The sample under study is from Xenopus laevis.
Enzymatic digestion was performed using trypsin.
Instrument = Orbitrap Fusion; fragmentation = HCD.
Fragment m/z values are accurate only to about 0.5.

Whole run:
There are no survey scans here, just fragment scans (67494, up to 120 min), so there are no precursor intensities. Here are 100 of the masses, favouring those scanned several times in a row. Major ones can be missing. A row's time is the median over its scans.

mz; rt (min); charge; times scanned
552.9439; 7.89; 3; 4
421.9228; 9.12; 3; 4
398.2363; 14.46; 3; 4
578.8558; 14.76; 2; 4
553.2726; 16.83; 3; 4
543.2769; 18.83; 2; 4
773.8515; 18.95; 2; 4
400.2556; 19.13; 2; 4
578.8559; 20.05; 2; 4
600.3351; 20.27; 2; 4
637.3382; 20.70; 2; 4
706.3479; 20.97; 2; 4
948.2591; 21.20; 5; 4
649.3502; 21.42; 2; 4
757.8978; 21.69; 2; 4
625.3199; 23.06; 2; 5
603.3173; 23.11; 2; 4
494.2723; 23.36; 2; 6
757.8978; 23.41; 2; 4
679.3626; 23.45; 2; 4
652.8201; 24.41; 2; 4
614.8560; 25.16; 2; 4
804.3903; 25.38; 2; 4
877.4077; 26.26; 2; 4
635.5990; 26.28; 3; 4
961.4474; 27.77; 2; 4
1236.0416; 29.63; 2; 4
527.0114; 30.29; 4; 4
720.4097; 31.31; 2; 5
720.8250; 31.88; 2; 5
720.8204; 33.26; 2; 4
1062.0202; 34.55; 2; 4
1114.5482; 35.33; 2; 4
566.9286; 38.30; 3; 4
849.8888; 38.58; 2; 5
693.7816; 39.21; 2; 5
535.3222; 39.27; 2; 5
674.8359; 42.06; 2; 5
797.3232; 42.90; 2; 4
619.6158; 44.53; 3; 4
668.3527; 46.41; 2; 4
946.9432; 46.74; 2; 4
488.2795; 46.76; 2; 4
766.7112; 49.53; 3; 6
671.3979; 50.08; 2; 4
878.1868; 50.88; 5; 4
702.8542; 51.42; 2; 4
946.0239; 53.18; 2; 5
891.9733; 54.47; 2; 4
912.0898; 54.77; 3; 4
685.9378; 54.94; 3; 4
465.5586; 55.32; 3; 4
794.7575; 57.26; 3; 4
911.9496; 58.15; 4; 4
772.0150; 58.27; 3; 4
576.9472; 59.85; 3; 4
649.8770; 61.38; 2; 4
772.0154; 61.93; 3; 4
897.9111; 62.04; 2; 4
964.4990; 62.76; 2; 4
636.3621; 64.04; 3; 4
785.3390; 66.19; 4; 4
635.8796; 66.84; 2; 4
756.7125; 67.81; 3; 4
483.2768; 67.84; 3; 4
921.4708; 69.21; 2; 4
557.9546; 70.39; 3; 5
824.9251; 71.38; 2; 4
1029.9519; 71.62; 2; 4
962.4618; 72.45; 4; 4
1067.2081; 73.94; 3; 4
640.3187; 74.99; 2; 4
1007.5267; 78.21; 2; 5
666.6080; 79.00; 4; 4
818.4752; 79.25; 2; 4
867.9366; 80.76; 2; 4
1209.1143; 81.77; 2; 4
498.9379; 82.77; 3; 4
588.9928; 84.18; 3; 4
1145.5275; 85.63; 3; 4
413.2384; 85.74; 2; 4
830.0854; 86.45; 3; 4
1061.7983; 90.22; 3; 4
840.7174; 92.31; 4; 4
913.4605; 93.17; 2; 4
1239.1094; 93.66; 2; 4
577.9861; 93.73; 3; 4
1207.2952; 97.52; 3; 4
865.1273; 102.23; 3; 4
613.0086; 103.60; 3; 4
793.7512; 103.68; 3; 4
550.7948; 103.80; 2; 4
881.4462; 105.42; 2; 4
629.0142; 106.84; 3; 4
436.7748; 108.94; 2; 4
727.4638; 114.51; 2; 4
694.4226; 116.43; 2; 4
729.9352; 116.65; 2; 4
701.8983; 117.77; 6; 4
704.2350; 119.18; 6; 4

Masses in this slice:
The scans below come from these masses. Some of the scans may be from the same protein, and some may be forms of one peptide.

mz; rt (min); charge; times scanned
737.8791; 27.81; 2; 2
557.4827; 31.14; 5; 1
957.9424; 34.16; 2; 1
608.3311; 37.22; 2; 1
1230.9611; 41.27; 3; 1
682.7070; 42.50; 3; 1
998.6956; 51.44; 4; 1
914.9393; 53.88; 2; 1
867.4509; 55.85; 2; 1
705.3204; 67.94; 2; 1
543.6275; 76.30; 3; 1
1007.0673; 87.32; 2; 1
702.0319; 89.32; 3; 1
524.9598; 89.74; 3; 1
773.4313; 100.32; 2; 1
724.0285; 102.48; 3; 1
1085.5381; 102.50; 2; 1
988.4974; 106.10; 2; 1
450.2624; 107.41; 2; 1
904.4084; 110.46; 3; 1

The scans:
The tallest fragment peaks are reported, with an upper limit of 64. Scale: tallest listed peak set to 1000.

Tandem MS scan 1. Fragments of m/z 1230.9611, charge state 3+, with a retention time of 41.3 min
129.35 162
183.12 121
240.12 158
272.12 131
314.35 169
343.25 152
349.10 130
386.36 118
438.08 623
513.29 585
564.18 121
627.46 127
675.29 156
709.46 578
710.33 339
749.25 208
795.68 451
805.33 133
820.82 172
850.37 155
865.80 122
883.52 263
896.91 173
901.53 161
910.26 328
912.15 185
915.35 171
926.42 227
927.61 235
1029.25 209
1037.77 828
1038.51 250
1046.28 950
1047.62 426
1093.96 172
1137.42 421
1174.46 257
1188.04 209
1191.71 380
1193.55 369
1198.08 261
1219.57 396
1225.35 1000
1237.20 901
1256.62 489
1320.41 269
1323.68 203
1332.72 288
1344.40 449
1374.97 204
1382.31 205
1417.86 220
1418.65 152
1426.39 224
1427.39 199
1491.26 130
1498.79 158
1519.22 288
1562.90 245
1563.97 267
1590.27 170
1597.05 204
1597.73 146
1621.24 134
Fragment annotation:
  272.12 y2
  343.25 y3
  438.08 y4-H2O or b5-NH3
  513.29 y5
  709.46 y13²⁺
  795.68 y15²⁺
  910.26 y17²⁺
  926.42 y9
  1137.42 b22²⁺
  1174.46 y33³⁺ or y11-NH3
  1188.04 y22²⁺
  1191.71 y11
  1193.55 y34³⁺
  1219.57 b12
  1225.35 prec-H2O³⁺
  1344.40 y25²⁺
  1417.86 y13
  1519.22 y28²⁺
  1590.27 b30²⁺
What it could be:
1) LGNGLLSGEYSKPALEKDNDTAPEHKGLQDGIAPR 90%
From: Ubiquitin carboxyl-terminal hydrolase (usp5.S, A0A8J0T4P2)

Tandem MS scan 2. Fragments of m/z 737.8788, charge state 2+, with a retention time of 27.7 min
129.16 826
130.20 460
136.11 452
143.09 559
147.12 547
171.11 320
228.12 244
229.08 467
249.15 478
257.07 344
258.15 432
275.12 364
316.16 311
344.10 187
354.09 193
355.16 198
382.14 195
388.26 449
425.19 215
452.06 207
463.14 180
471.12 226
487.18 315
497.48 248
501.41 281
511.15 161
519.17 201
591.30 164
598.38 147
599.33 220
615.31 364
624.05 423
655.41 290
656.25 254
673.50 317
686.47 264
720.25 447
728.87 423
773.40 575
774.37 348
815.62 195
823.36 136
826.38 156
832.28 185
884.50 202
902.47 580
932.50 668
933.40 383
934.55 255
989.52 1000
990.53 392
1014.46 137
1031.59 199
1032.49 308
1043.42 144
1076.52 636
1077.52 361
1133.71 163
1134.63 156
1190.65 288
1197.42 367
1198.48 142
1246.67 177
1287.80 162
Fragment annotation:
  143.09 a2
  147.12 y1
  171.11 b2
  257.07 a3 or y2-H2O
  275.12 y2
  382.14 b4-NH3
  388.26 y3
  452.06 y8²⁺
  501.41 y4
  598.38 y5-NH3
  615.31 y5
  686.47 y6
  728.87 prec-H2O²⁺
  773.40 y7
  774.37 y7 13C
  884.50 y8-H2O
  902.47 y8
  989.52 y9
  990.53 y9 13C
  1076.52 y10
  1077.52 y10 13C
  1190.65 y11
What it could be:
1) GLNNSSESANLLQK 99%
From: CAP-Gly domain-containing linker protein 1 isoform X1 (clip1.S, A0A8J1M4S7)

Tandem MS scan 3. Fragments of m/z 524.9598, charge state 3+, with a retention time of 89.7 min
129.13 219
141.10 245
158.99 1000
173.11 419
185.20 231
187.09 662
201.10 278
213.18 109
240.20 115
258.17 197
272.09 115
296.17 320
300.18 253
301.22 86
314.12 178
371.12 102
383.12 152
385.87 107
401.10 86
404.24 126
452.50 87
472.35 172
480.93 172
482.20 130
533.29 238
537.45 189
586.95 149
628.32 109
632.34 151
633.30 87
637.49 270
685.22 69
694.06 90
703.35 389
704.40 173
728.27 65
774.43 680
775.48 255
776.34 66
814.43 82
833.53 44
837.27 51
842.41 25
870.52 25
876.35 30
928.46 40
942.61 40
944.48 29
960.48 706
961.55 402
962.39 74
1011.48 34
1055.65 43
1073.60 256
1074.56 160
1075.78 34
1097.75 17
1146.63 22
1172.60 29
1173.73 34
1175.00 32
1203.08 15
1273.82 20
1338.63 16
Fragment annotation:
  129.13 y1-H2O
  158.99 W immonium
  187.09 b2
  201.10 b4²⁺
  258.17 y2-H2O
  272.09 a3
  300.18 b3
  383.12 b4-H2O
  401.10 b4
  404.24 y3
  480.93 y8²⁺
  482.20 b5-H2O
  533.29 y4
  537.45 y9²⁺
  586.95 y10²⁺
  628.32 y11-H2O²⁺
  632.34 y5
  637.49 y11²⁺
  694.06 y12²⁺
  703.35 y6
  704.40 y6 13C
  774.43 y7
  775.48 y7 13C
  870.52 b8
  960.48 y8
  961.55 y8 13C
  1055.65 y9-H2O
  1073.60 y9
  1074.56 y9 13C
  1172.60 y10
  1273.82 y11
What it could be:
1) DALTVIWAAVEKEK 99%
From: CAP-Gly domain-containing linker protein 1 isoform X1 (clip1.S, A0A8J1M4S7)

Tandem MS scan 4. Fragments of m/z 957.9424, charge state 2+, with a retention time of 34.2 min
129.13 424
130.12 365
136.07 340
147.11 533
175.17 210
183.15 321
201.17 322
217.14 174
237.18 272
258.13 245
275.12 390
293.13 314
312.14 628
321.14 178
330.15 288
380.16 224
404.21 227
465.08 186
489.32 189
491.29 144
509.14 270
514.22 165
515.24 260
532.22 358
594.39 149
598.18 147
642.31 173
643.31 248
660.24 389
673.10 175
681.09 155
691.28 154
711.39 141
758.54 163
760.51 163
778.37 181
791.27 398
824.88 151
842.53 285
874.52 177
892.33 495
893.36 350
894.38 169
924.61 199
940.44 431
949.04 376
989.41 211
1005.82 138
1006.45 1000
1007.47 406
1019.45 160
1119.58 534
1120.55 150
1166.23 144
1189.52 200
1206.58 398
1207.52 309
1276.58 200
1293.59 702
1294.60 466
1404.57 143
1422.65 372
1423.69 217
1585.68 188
Fragment annotation:
  129.13 y1-H2O
  136.07 Y immonium
  147.11 y1
  183.15 b2-H2O
  201.17 b2
  258.13 y2-NH3
  275.12 y2
  312.14 b3-H2O
  330.15 b3
  404.21 y3
  514.22 y4-H2O
  515.24 y4-NH3
  532.22 y4
  642.31 y5-H2O
  643.31 y5-NH3
  660.24 y5
  691.28 b6-H2O
  778.37 b7-H2O
  791.27 y6
  892.33 y7
  893.36 y7 13C
  949.04 prec-H2O²⁺
  989.41 y8-NH3
  1006.45 y8
  1007.47 y8 13C
  1119.58 y9
  1120.55 y9 13C
  1189.52 y10-NH3
  1206.58 y10
  1207.52 y10 13C
  1276.58 y11-NH3
  1293.59 y11
  1294.60 y11 13C
  1404.57 y12-H2O
  1422.65 y12
  1423.69 y12 13C
  1585.68 y13
What it could be:
1) LSEYESSINTMQQEQK 99%
From: CAP-Gly domain-containing linker protein 1 isoform X1 (clip1.S, A0A8J1M4S7)

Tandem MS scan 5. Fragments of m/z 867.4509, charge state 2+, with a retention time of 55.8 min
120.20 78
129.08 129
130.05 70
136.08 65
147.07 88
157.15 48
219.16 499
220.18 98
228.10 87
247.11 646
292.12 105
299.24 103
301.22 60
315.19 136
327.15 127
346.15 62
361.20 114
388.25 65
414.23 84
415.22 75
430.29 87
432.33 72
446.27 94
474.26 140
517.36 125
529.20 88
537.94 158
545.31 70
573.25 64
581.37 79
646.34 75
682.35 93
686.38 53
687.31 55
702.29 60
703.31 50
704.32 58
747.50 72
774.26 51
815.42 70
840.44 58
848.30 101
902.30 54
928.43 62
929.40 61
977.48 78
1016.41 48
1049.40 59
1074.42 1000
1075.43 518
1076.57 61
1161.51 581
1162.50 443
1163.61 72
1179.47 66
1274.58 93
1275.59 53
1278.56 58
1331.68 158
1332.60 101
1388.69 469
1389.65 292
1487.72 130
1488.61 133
Fragment annotation:
  129.08 y1-H2O
  147.07 y1
  219.16 a2
  247.11 b2
  346.15 b3
  388.25 y3
  432.33 a5
  517.36 y4
  537.94 y9²⁺
  545.31 a6
  573.25 b6
  581.37 y10²⁺
  646.34 y5
  747.50 y6
  848.30 y7
  977.48 y8
  1074.42 y9
  1075.43 y9 13C
  1161.51 y10
  1162.50 y10 13C
  1274.58 y11
  1275.59 y11 13C
  1331.68 y12
  1332.60 y12 13C
  1388.69 y13
  1389.65 y13 13C
  1487.72 y14
  1488.61 y14 13C
What it could be:
1) VFVGGLSPETTEEQIK 99%
From: Heterogeneous nuclear ribonucleoprotein D-like-A (hnrnpdl-a, Q7ZX83) (or a close relative)

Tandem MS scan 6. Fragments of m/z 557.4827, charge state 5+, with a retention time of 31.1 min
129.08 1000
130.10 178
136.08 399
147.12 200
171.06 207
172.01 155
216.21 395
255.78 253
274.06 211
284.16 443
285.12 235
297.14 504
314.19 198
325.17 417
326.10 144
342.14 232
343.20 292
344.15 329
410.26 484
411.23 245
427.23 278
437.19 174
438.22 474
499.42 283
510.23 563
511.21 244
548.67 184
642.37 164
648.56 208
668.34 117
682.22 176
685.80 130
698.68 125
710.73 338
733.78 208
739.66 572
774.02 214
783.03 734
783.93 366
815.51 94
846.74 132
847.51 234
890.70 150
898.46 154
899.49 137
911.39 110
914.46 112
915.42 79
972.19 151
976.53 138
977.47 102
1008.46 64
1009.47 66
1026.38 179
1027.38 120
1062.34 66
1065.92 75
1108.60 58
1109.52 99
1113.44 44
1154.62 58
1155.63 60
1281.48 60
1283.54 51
Against scan 1, this peptide measures about 907.48 Da lighter. Moved by the same mass, divided by the ion's charge: scan 1's y11 to 284.16 (y2 here), y13 to 510.23 (y4 here), y13²⁺ to 255.78 (y4²⁺ here), y25²⁺ to 890.70 (y16²⁺ here).
Fragment annotation:
  129.08 y1-H2O
  136.08 Y immonium
  147.12 y1
  171.06 b2
  255.78 y4²⁺
  284.16 y2
  314.19 a4
  325.17 b4-NH3
  342.14 b4
  427.23 a5
  437.19 b5-H2O
  438.22 b5-NH3
  510.23 y4
  511.21 y4 13C
  642.37 y11²⁺ or y17-H2O³⁺
  648.56 y17³⁺
  682.22 y6
  710.73 y19³⁺
  739.66 y20³⁺
  774.02 y14-H2O²⁺
  783.03 y14²⁺
  815.51 b16²⁺
  846.74 y15²⁺
  890.70 y16²⁺
  911.39 y8
  972.19 y17²⁺
  976.53 a10
  1008.46 y9-H2O
  1009.47 y9-NH3
  1026.38 y9
  1027.38 y9 13C
  1108.60 y20²⁺
  1154.62 y10
  1283.54 y11
What it could be:
1) LGNGLLSGEYSKPALEKDNDTAPEHK 99%
From: Ubiquitin carboxyl-terminal hydrolase (usp5.S, A0A8J0T4P2)

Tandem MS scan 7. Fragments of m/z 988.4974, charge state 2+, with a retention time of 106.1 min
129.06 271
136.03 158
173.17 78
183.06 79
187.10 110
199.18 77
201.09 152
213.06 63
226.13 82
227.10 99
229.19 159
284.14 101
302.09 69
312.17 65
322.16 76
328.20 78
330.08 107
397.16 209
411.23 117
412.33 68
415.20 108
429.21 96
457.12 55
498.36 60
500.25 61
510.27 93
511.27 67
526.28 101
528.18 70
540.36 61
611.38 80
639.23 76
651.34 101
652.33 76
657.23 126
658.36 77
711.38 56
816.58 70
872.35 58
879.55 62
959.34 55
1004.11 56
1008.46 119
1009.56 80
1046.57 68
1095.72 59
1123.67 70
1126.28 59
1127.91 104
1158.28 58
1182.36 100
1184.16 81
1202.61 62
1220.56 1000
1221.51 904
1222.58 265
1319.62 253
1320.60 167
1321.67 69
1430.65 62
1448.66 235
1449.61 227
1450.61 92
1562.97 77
Fragment annotation:
  201.09 a2
  229.19 b2
  322.16 y2
  328.20 b3
  397.16 b4-H2O
  415.20 b4
  500.25 a5
  510.27 b5-H2O
  528.18 b5
  639.23 b6-H2O
  651.34 y5
  657.23 b6
  879.55 y7
  1008.46 y8
  1009.56 y8 13C
  1202.61 y10-H2O
  1220.56 y10
  1221.51 y10 13C
  1319.62 y11
  1320.60 y11 13C
  1430.65 y12-H2O
  1448.66 y12
  1449.61 y12 13C
What it could be:
1) LDVSIEVPDELDLSEFR 99%
From: Ubiquitin carboxyl-terminal hydrolase (usp5.S, A0A8J0T4P2)

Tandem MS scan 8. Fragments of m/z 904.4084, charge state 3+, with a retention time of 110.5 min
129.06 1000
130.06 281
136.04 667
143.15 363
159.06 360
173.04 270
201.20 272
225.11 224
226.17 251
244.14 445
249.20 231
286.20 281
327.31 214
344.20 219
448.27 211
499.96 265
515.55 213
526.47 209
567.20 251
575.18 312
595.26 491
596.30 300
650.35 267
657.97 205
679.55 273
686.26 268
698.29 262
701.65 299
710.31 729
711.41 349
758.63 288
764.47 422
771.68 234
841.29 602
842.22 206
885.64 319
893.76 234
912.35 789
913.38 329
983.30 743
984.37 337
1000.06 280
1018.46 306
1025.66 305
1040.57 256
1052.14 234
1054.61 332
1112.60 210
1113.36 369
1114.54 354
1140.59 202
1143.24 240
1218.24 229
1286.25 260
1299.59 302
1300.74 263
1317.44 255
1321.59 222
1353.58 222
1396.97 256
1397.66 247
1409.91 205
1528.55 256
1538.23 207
Fragment annotation:
  143.15 a2
  159.06 W immonium
  286.20 b3
  344.20 y3-NH3
  448.27 y4
  567.20 b5-H2O
  595.26 y5
  710.31 y6
  711.41 y6 13C
  764.47 b13²⁺
  841.29 y7
  842.22 y7 13C
  912.35 y8
  913.38 y8 13C
  983.30 y9
  984.37 y9 13C
  1054.61 y19-H2O²⁺
  1299.59 b11
  1300.74 b11 13C
What it could be:
1) AVDWIFSHIDDLDAEAAMDFSEGR selected as M+1 90%
From: Ubiquitin carboxyl-terminal hydrolase (usp5.S, A0A8J0T4P2)

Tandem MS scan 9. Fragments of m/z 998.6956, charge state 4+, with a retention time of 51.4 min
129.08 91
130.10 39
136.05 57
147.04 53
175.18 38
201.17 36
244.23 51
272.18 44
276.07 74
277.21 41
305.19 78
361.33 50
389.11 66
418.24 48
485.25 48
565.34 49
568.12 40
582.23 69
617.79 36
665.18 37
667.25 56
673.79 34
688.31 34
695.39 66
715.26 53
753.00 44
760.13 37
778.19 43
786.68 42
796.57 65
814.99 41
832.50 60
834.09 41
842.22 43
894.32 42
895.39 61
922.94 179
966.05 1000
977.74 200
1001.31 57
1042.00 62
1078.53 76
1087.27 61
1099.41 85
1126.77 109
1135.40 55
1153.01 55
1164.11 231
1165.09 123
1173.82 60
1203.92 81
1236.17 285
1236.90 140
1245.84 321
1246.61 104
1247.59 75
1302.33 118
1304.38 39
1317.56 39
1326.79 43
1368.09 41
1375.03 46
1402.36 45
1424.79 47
Fragment annotation: -
What it could be: unidentified

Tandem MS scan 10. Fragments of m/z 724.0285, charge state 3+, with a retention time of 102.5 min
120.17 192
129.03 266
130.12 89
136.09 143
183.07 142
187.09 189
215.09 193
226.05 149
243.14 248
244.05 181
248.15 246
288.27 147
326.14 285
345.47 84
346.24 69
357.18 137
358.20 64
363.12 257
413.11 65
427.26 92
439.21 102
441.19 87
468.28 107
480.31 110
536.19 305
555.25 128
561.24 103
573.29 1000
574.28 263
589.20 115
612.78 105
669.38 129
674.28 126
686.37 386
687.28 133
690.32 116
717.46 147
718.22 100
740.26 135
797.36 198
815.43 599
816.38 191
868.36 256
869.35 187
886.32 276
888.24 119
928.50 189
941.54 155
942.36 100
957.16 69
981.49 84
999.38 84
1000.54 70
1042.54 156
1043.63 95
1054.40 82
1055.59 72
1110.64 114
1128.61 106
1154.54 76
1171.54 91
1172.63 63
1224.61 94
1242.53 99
Fragment annotation:
  120.17 F immonium
  129.03 y1-H2O
  136.09 Y immonium
  248.15 y2
  363.12 y3
  439.21 b3
  536.19 b5-NH3
  555.25 y5-H2O
  573.29 y5
  574.28 y5 13C
  612.78 b11-H2O²⁺
  669.38 y6-NH3 or b12-H2O²⁺
  686.37 y6
  687.28 y6 13C
  740.26 b7-NH3
  815.43 y7
  816.38 y7 13C
  868.36 b8-H2O
  886.32 b8
  928.50 y8
  999.38 b9
  1042.54 y9
  1043.63 y9 13C
  1128.61 b10
  1154.54 y10-NH3
  1171.54 y10
  1172.63 y10 13C
  1242.53 b11
What it could be:
1) QYFGGFGEIENIELPIDTK 99%
From: Heterogeneous nuclear ribonucleoprotein D-like-A (hnrnpdl-a, Q7ZX83)

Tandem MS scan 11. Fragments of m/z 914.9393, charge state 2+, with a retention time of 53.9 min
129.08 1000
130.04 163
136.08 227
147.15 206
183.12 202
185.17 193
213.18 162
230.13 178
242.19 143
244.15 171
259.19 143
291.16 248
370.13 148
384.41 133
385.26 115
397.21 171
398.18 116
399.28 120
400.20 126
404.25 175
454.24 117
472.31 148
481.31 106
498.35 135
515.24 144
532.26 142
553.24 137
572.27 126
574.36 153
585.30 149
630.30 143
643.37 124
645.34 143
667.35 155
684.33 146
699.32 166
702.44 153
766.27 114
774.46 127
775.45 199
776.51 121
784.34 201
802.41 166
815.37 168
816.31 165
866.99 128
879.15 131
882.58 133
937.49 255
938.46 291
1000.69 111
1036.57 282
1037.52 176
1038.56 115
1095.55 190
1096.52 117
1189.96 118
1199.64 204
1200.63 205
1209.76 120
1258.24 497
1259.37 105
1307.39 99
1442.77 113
Fragment annotation:
  129.08 y1-H2O
  136.08 Y immonium
  147.15 y1
  259.19 b3
  291.16 y3
  370.13 b4-NH3
  404.25 y4
  532.26 y5
  630.30 b6
  645.34 y6
  774.46 y7
  937.49 y8
  1036.57 y9
  1037.52 y9 13C
  1199.64 y10
  1442.77 y12
What it could be:
1) SNGQDQYVYEIQLSGK 99%
From: MRH domain-containing protein (igf2r.L, A0A974CW30)

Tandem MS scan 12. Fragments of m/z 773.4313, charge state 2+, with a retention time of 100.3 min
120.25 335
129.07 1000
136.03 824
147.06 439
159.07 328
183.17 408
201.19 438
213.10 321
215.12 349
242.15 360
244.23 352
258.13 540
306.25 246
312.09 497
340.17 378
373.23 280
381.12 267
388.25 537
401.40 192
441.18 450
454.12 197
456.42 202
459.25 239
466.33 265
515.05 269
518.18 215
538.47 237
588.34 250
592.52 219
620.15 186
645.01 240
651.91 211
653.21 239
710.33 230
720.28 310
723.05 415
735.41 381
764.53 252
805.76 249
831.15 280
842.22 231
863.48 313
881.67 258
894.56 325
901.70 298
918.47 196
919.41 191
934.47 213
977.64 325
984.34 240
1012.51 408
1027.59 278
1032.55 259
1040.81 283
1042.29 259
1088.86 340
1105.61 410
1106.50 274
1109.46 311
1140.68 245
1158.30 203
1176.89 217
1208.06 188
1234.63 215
Fragment annotation:
  120.25 F immonium
  129.07 y1-H2O
  147.06 y1
  258.13 y2-NH3
  312.09 b3
  388.25 y3
  441.18 b4
  588.34 y5
  723.05 y12²⁺
  735.41 y6
  764.53 prec-H2O²⁺
  977.64 y8
  1105.61 y9
  1106.50 y9 13C
  1234.63 y10
What it could be:
1) TPLEQEIFSILQK 99%
From: LOC398529 protein (utp14a.L, Q6NTY7)

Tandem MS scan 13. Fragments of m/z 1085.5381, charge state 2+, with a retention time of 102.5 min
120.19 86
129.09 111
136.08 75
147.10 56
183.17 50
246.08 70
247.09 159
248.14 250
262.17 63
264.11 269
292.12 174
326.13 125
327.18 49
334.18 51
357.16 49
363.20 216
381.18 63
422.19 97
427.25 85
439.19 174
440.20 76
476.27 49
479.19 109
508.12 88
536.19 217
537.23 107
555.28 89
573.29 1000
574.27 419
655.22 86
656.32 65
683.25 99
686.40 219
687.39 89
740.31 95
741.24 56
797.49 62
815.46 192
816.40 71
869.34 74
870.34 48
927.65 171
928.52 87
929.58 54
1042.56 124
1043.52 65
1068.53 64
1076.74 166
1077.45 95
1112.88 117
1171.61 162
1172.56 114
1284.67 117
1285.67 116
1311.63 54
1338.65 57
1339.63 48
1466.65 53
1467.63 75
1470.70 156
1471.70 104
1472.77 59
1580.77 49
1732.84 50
Same neutral mass as scan 10, at another charge and at about the same time. Recurring here: that scan's y2, y3, y5, y6, y7, y8, y9 and y10.
Fragment annotation:
  120.19 F immonium
  129.09 y1-H2O
  136.08 Y immonium
  147.10 y1
  248.14 y2
  264.11 a2
  292.12 b2
  363.20 y3
  422.19 b3-NH3
  439.19 b3
  476.27 y4
  479.19 b4-NH3
  536.19 b5-NH3
  555.28 y5-H2O
  573.29 y5
  574.27 y5 13C
  683.25 b6-NH3
  686.40 y6
  687.39 y6 13C
  740.31 b7-NH3
  741.24 b7-NH3 13C
  797.49 y7-H2O
  815.46 y7
  816.40 y7 13C
  869.34 b8-NH3
  870.34 b8-NH3 13C
  928.52 y8
  929.58 y8 13C
  1042.56 y9
  1043.52 y9 13C
  1076.74 prec-H2O²⁺
  1171.61 y10
  1172.56 y10 13C
  1284.67 y11
  1285.67 y11 13C
  1338.65 b12-NH3
  1339.63 b12-NH3 13C
  1466.65 b13-H2O
  1467.63 b13-NH3
  1470.70 y13
  1471.70 y13 13C
  1580.77 b14-NH3
What it could be:
1) QYFGGFGEIENIELPIDTK 99%
From: Heterogeneous nuclear ribonucleoprotein D-like-A (hnrnpdl-a, Q7ZX83)

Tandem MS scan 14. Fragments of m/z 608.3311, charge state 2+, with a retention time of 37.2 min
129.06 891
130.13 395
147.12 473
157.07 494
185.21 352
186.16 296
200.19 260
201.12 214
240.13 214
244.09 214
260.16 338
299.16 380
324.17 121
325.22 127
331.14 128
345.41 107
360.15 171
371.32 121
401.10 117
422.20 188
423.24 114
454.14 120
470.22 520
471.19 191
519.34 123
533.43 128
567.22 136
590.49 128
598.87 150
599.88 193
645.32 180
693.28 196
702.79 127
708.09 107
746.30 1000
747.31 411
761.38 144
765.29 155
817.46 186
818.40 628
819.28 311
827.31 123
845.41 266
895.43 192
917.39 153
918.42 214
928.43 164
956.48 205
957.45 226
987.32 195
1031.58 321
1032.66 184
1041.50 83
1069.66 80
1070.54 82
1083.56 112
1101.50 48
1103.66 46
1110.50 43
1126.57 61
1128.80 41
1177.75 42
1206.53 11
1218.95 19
Fragment annotation:
  129.06 y1-H2O
  147.12 y1
  157.07 a2
  185.21 b2
  244.09 y2
  299.16 b3
  331.14 y3
  519.34 y5
  567.22 b6-NH3
  761.38 y7
  818.40 y8
  819.28 y8 13C
  917.39 y9
  1031.58 y10
  1032.66 y10 13C
  1069.66 b11
  1126.57 y11-H2O
What it could be:
1) AINVGELTSSPK 95%
From: MRH domain-containing protein (igf2r.L, A0A974CW30)

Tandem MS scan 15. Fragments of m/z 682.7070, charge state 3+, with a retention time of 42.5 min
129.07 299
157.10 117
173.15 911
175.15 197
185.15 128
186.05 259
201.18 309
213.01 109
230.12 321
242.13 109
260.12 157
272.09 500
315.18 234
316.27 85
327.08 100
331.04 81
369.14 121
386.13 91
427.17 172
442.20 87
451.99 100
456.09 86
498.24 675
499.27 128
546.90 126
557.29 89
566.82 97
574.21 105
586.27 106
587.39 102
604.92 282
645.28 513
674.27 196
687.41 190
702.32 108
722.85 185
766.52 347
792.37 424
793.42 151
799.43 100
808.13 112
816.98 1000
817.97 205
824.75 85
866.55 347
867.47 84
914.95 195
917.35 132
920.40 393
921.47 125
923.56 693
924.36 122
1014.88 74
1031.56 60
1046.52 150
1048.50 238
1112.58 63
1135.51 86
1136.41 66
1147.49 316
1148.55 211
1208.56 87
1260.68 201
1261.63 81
Fragment annotation:
  157.10 y1-H2O
  173.15 a2
  175.15 y1
  201.18 b2
  315.18 b3
  498.24 b5-NH3
  499.27 b5-NH3 13C
  574.21 y9²⁺
  674.27 y5
  722.85 y12²⁺
  766.52 y13²⁺
  808.13 y14-H2O²⁺
  816.98 y14²⁺
  866.55 y15²⁺
  923.56 y16²⁺
  1046.52 y8
  1112.58 b11-NH3
  1147.49 y9
  1148.55 y9 13C
  1260.68 y10
  1261.63 y10 13C
What it could be:
1) SLNVTSALITEKDKELER 99%
From: CAP-Gly domain-containing linker protein 1 isoform X1 (clip1.S, A0A8J1M4S7)

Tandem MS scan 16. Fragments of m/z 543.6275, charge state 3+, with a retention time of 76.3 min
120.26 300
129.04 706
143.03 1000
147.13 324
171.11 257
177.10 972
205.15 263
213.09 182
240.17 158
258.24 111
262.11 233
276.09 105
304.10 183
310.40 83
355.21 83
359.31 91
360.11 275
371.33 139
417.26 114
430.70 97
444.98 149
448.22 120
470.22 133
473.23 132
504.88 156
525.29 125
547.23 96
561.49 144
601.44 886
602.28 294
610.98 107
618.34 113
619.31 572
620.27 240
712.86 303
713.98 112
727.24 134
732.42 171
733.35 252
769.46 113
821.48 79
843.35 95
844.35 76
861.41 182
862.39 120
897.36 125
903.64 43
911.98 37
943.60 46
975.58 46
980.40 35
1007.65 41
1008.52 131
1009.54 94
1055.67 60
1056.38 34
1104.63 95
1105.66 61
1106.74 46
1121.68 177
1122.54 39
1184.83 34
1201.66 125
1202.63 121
Fragment annotation:
  120.26 F immonium
  129.04 y1-H2O
  147.13 y1
  177.10 a2
  205.15 b2
  262.11 y2 or b3
  448.22 y4
  504.88 y9²⁺
  547.23 y5
  561.49 y10²⁺
  610.98 y11²⁺
  618.34 y6
  712.86 y13²⁺
  733.35 y7
  861.41 y8
  862.39 y8 13C
  1008.52 y9
  1009.54 y9 13C
  1104.63 y10-NH3
  1105.66 y10-NH3 13C
  1121.68 y10
  1122.54 y10 13C
What it could be:
1) GFGFVLFKDAVSVDK 99%
From: Heterogeneous nuclear ribonucleoprotein D-like-A (hnrnpdl-a, Q7ZX83) (or a close relative)

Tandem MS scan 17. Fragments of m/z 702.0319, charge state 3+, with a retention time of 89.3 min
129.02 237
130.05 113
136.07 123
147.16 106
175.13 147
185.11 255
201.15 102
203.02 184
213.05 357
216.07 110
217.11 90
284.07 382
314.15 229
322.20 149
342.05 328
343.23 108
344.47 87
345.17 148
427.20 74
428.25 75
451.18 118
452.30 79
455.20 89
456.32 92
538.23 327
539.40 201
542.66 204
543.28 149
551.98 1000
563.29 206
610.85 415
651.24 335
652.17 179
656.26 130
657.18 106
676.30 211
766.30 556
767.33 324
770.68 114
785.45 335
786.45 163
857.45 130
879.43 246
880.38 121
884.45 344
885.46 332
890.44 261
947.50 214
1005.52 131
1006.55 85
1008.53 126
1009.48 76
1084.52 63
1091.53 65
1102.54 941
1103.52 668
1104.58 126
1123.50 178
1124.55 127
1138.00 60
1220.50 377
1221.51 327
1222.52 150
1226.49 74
Against scan 7, the neutral mass is about 128.09 Da heavier. The peaks in common include scan 7's y2, y5, y7, y8 and y10. Shifted by that mass: that scan's b3 to 456.32 (b4 here), b4 to 543.28 (b5 here), b5 to 656.26 (b6 here), b6 to 785.45 (b7 here).
Fragment annotation:
  175.13 y1
  322.20 y2
  428.25 a4
  451.18 y3
  456.32 b4
  538.23 y4
  543.28 b5
  610.85 y10²⁺
  651.24 y5
  652.17 y5 13C
  656.26 b6
  766.30 y6
  767.33 y6 13C
  785.45 b7
  786.45 b7 13C
  879.43 y7
  880.38 y7 13C
  884.45 b8
  1008.53 y8
  1009.48 y8 13C
  1123.50 y9
  1124.55 y9 13C
  1220.50 y10
  1221.51 y10 13C
What it could be:
1) KLDVSIEVPDELDLSEFR 99%
From: Ubiquitin carboxyl-terminal hydrolase (usp5.S, A0A8J0T4P2)

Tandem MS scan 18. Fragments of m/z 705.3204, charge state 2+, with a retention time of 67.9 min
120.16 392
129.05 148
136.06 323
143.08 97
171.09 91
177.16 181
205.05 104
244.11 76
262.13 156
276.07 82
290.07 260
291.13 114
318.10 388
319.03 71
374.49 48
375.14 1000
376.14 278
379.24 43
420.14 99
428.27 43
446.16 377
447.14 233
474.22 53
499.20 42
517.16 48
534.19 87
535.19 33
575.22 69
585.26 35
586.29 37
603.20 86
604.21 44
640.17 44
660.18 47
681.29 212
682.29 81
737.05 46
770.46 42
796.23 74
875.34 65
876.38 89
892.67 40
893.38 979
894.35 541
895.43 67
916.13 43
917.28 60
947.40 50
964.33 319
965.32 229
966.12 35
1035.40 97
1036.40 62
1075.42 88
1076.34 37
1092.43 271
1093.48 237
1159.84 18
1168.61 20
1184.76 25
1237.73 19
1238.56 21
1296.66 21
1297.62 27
Fragment annotation:
  120.16 F immonium
  129.05 y1-H2O
  143.08 a2
  171.09 b2
  290.07 a3
  291.13 y3
  318.10 b3
  375.14 b4
  376.14 b4 13C
  420.14 y4
  428.27 b5-H2O
  446.16 b5
  499.20 b6-H2O
  534.19 y5
  535.19 y5 13C
  586.29 a7
  681.29 y6
  682.29 y6 13C
  796.23 y7
  875.34 y8-H2O
  876.38 b9
  893.38 y8
  894.35 y8 13C
  947.40 y9-NH3
  964.33 y9
  965.32 y9 13C
  1035.40 y10
  1036.40 y10 13C
  1075.42 y11-NH3
  1076.34 y11-NH3 13C
  1092.43 y11
  1093.48 y11 13C
  1296.66 y13
What it could be:
1) (ac)-AGFGAAPDFNEGSK 99%
From: Heterogeneous nuclear ribonucleoprotein D-like-A (hnrnpdl-a, Q7ZX83)

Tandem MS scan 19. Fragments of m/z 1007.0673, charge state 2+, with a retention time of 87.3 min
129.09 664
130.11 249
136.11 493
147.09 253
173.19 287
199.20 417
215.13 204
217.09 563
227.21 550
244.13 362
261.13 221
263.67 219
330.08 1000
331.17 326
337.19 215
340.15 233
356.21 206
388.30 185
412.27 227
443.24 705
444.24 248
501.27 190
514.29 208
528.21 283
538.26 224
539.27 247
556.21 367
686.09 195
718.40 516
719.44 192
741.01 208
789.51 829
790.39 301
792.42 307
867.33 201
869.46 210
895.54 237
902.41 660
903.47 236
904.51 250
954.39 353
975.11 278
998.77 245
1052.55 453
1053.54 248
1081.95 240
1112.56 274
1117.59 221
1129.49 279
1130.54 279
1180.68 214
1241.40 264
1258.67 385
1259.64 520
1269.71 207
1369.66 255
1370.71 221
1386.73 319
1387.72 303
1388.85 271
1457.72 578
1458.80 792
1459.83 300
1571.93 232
Fragment annotation:
  129.09 y1-H2O
  147.09 y1
  217.09 b2
  330.08 b3
  356.21 y3-NH3
  443.24 b4
  444.24 b4 13C
  538.26 b5-H2O
  539.27 b5-NH3
  556.21 b5
  718.40 y7
  719.44 y7 13C
  789.51 y8
  790.39 y8 13C
  867.33 b8-NH3
  902.41 y9
  903.47 y9 13C
  1112.56 y11-NH3
  1129.49 y11
  1258.67 y12
  1369.66 y13-NH3
  1370.71 y13-NH3 13C
  1386.73 y13
  1387.72 y13 13C
  1457.72 y14
What it could be:
1) SELLLAQENLIASNGSILK 99%
From: CAP-Gly domain-containing linker protein 1 isoform X1 (clip1.S, A0A8J1M4S7)

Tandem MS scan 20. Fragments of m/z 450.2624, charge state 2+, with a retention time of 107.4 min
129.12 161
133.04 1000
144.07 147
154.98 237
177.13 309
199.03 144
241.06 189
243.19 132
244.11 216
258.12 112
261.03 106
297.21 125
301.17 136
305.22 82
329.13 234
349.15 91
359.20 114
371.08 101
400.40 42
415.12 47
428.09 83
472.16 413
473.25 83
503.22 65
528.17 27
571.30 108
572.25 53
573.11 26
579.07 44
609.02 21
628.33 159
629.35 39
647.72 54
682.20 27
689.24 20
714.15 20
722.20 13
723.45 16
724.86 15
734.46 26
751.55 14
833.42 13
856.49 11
Fragment annotation:
  129.12 y1-H2O
  241.06 b2-NH3
  244.11 y2-H2O
  258.12 b2
  301.17 a3
  329.13 b3
  359.20 y3
  428.09 b4
  472.16 y4
  473.25 y4 13C
  571.30 y5
  572.25 y5 13C
What it could be:
1) KEAVLPDK 50%
From: procollagen-lysine 5-dioxygenase (LOC495489, Q5U4J1), if the peptide is right

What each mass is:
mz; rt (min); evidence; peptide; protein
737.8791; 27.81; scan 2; GLNNSSESANLLQK; clip1.S
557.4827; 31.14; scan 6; LGNGLLSGEYSKPALEKDNDTAPEHK; usp5.S
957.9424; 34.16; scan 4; LSEYESSINTMQQEQK; clip1.S
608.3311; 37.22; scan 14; AINVGELTSSPK; igf2r.L
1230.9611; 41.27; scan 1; LGNGLLSGEYSKPALEKDNDTAPEHKGLQDGIAPR; usp5.S
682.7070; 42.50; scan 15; SLNVTSALITEKDKELER; clip1.S
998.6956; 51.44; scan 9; not assigned; -
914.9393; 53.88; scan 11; SNGQDQYVYEIQLSGK; igf2r.L
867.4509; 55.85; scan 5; VFVGGLSPETTEEQIK; hnrnpdl-a (or a close relative)
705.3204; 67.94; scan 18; (ac)-AGFGAAPDFNEGSK; hnrnpdl-a
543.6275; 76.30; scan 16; GFGFVLFKDAVSVDK; hnrnpdl-a (or a close relative)
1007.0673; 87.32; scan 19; SELLLAQENLIASNGSILK; clip1.S
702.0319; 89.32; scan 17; KLDVSIEVPDELDLSEFR; usp5.S
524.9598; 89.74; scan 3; DALTVIWAAVEKEK; clip1.S
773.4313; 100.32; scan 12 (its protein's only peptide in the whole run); TPLEQEIFSILQK; utp14a.L (rests on one peptide)
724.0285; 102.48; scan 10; QYFGGFGEIENIELPIDTK; hnrnpdl-a
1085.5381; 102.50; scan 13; QYFGGFGEIENIELPIDTK; hnrnpdl-a
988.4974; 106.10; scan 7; LDVSIEVPDELDLSEFR; usp5.S
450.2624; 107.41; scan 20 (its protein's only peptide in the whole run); KEAVLPDK (only a guess); procollagen-lysine 5-dioxygenase (Q5U4J1), if the peptide is right (rests on one peptide)
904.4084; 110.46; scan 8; AVDWIFSHIDDLDAEAAMDFSEGR selected as M+1; usp5.S

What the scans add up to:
- Scans 1, 6, 7, 8 and 17: 5 peptides of Ubiquitin carboxyl-terminal hydrolase (usp5.S, A0A8J0T4P2). These scans cover residues 379-413, 584-601 and 751-774 of its 855 residues.
- Scans 2, 3, 4, 15 and 19: 5 peptides of CAP-Gly domain-containing linker protein 1 isoform X1 (clip1.S, A0A8J1M4S7). These scans cover residues 857-870, 1129-1144, 1386-1399, 1909-1927 and 2152-2169 of its 2363 residues.
- Scans 5, 10, 13, 16 and 18: 4 peptides of Heterogeneous nuclear ribonucleoprotein D-like-A (hnrnpdl-a, Q7ZX83). These scans cover residues 2-15, 68-82 and 113-147 of its 293 residues. 2 of the peptides could also come from a close relative.
- Scans 11 and 14: 2 peptides of MRH domain-containing protein (igf2r.L, A0A974CW30). These scans cover residues 1404-1415 and 2080-2095 of its 2399 residues.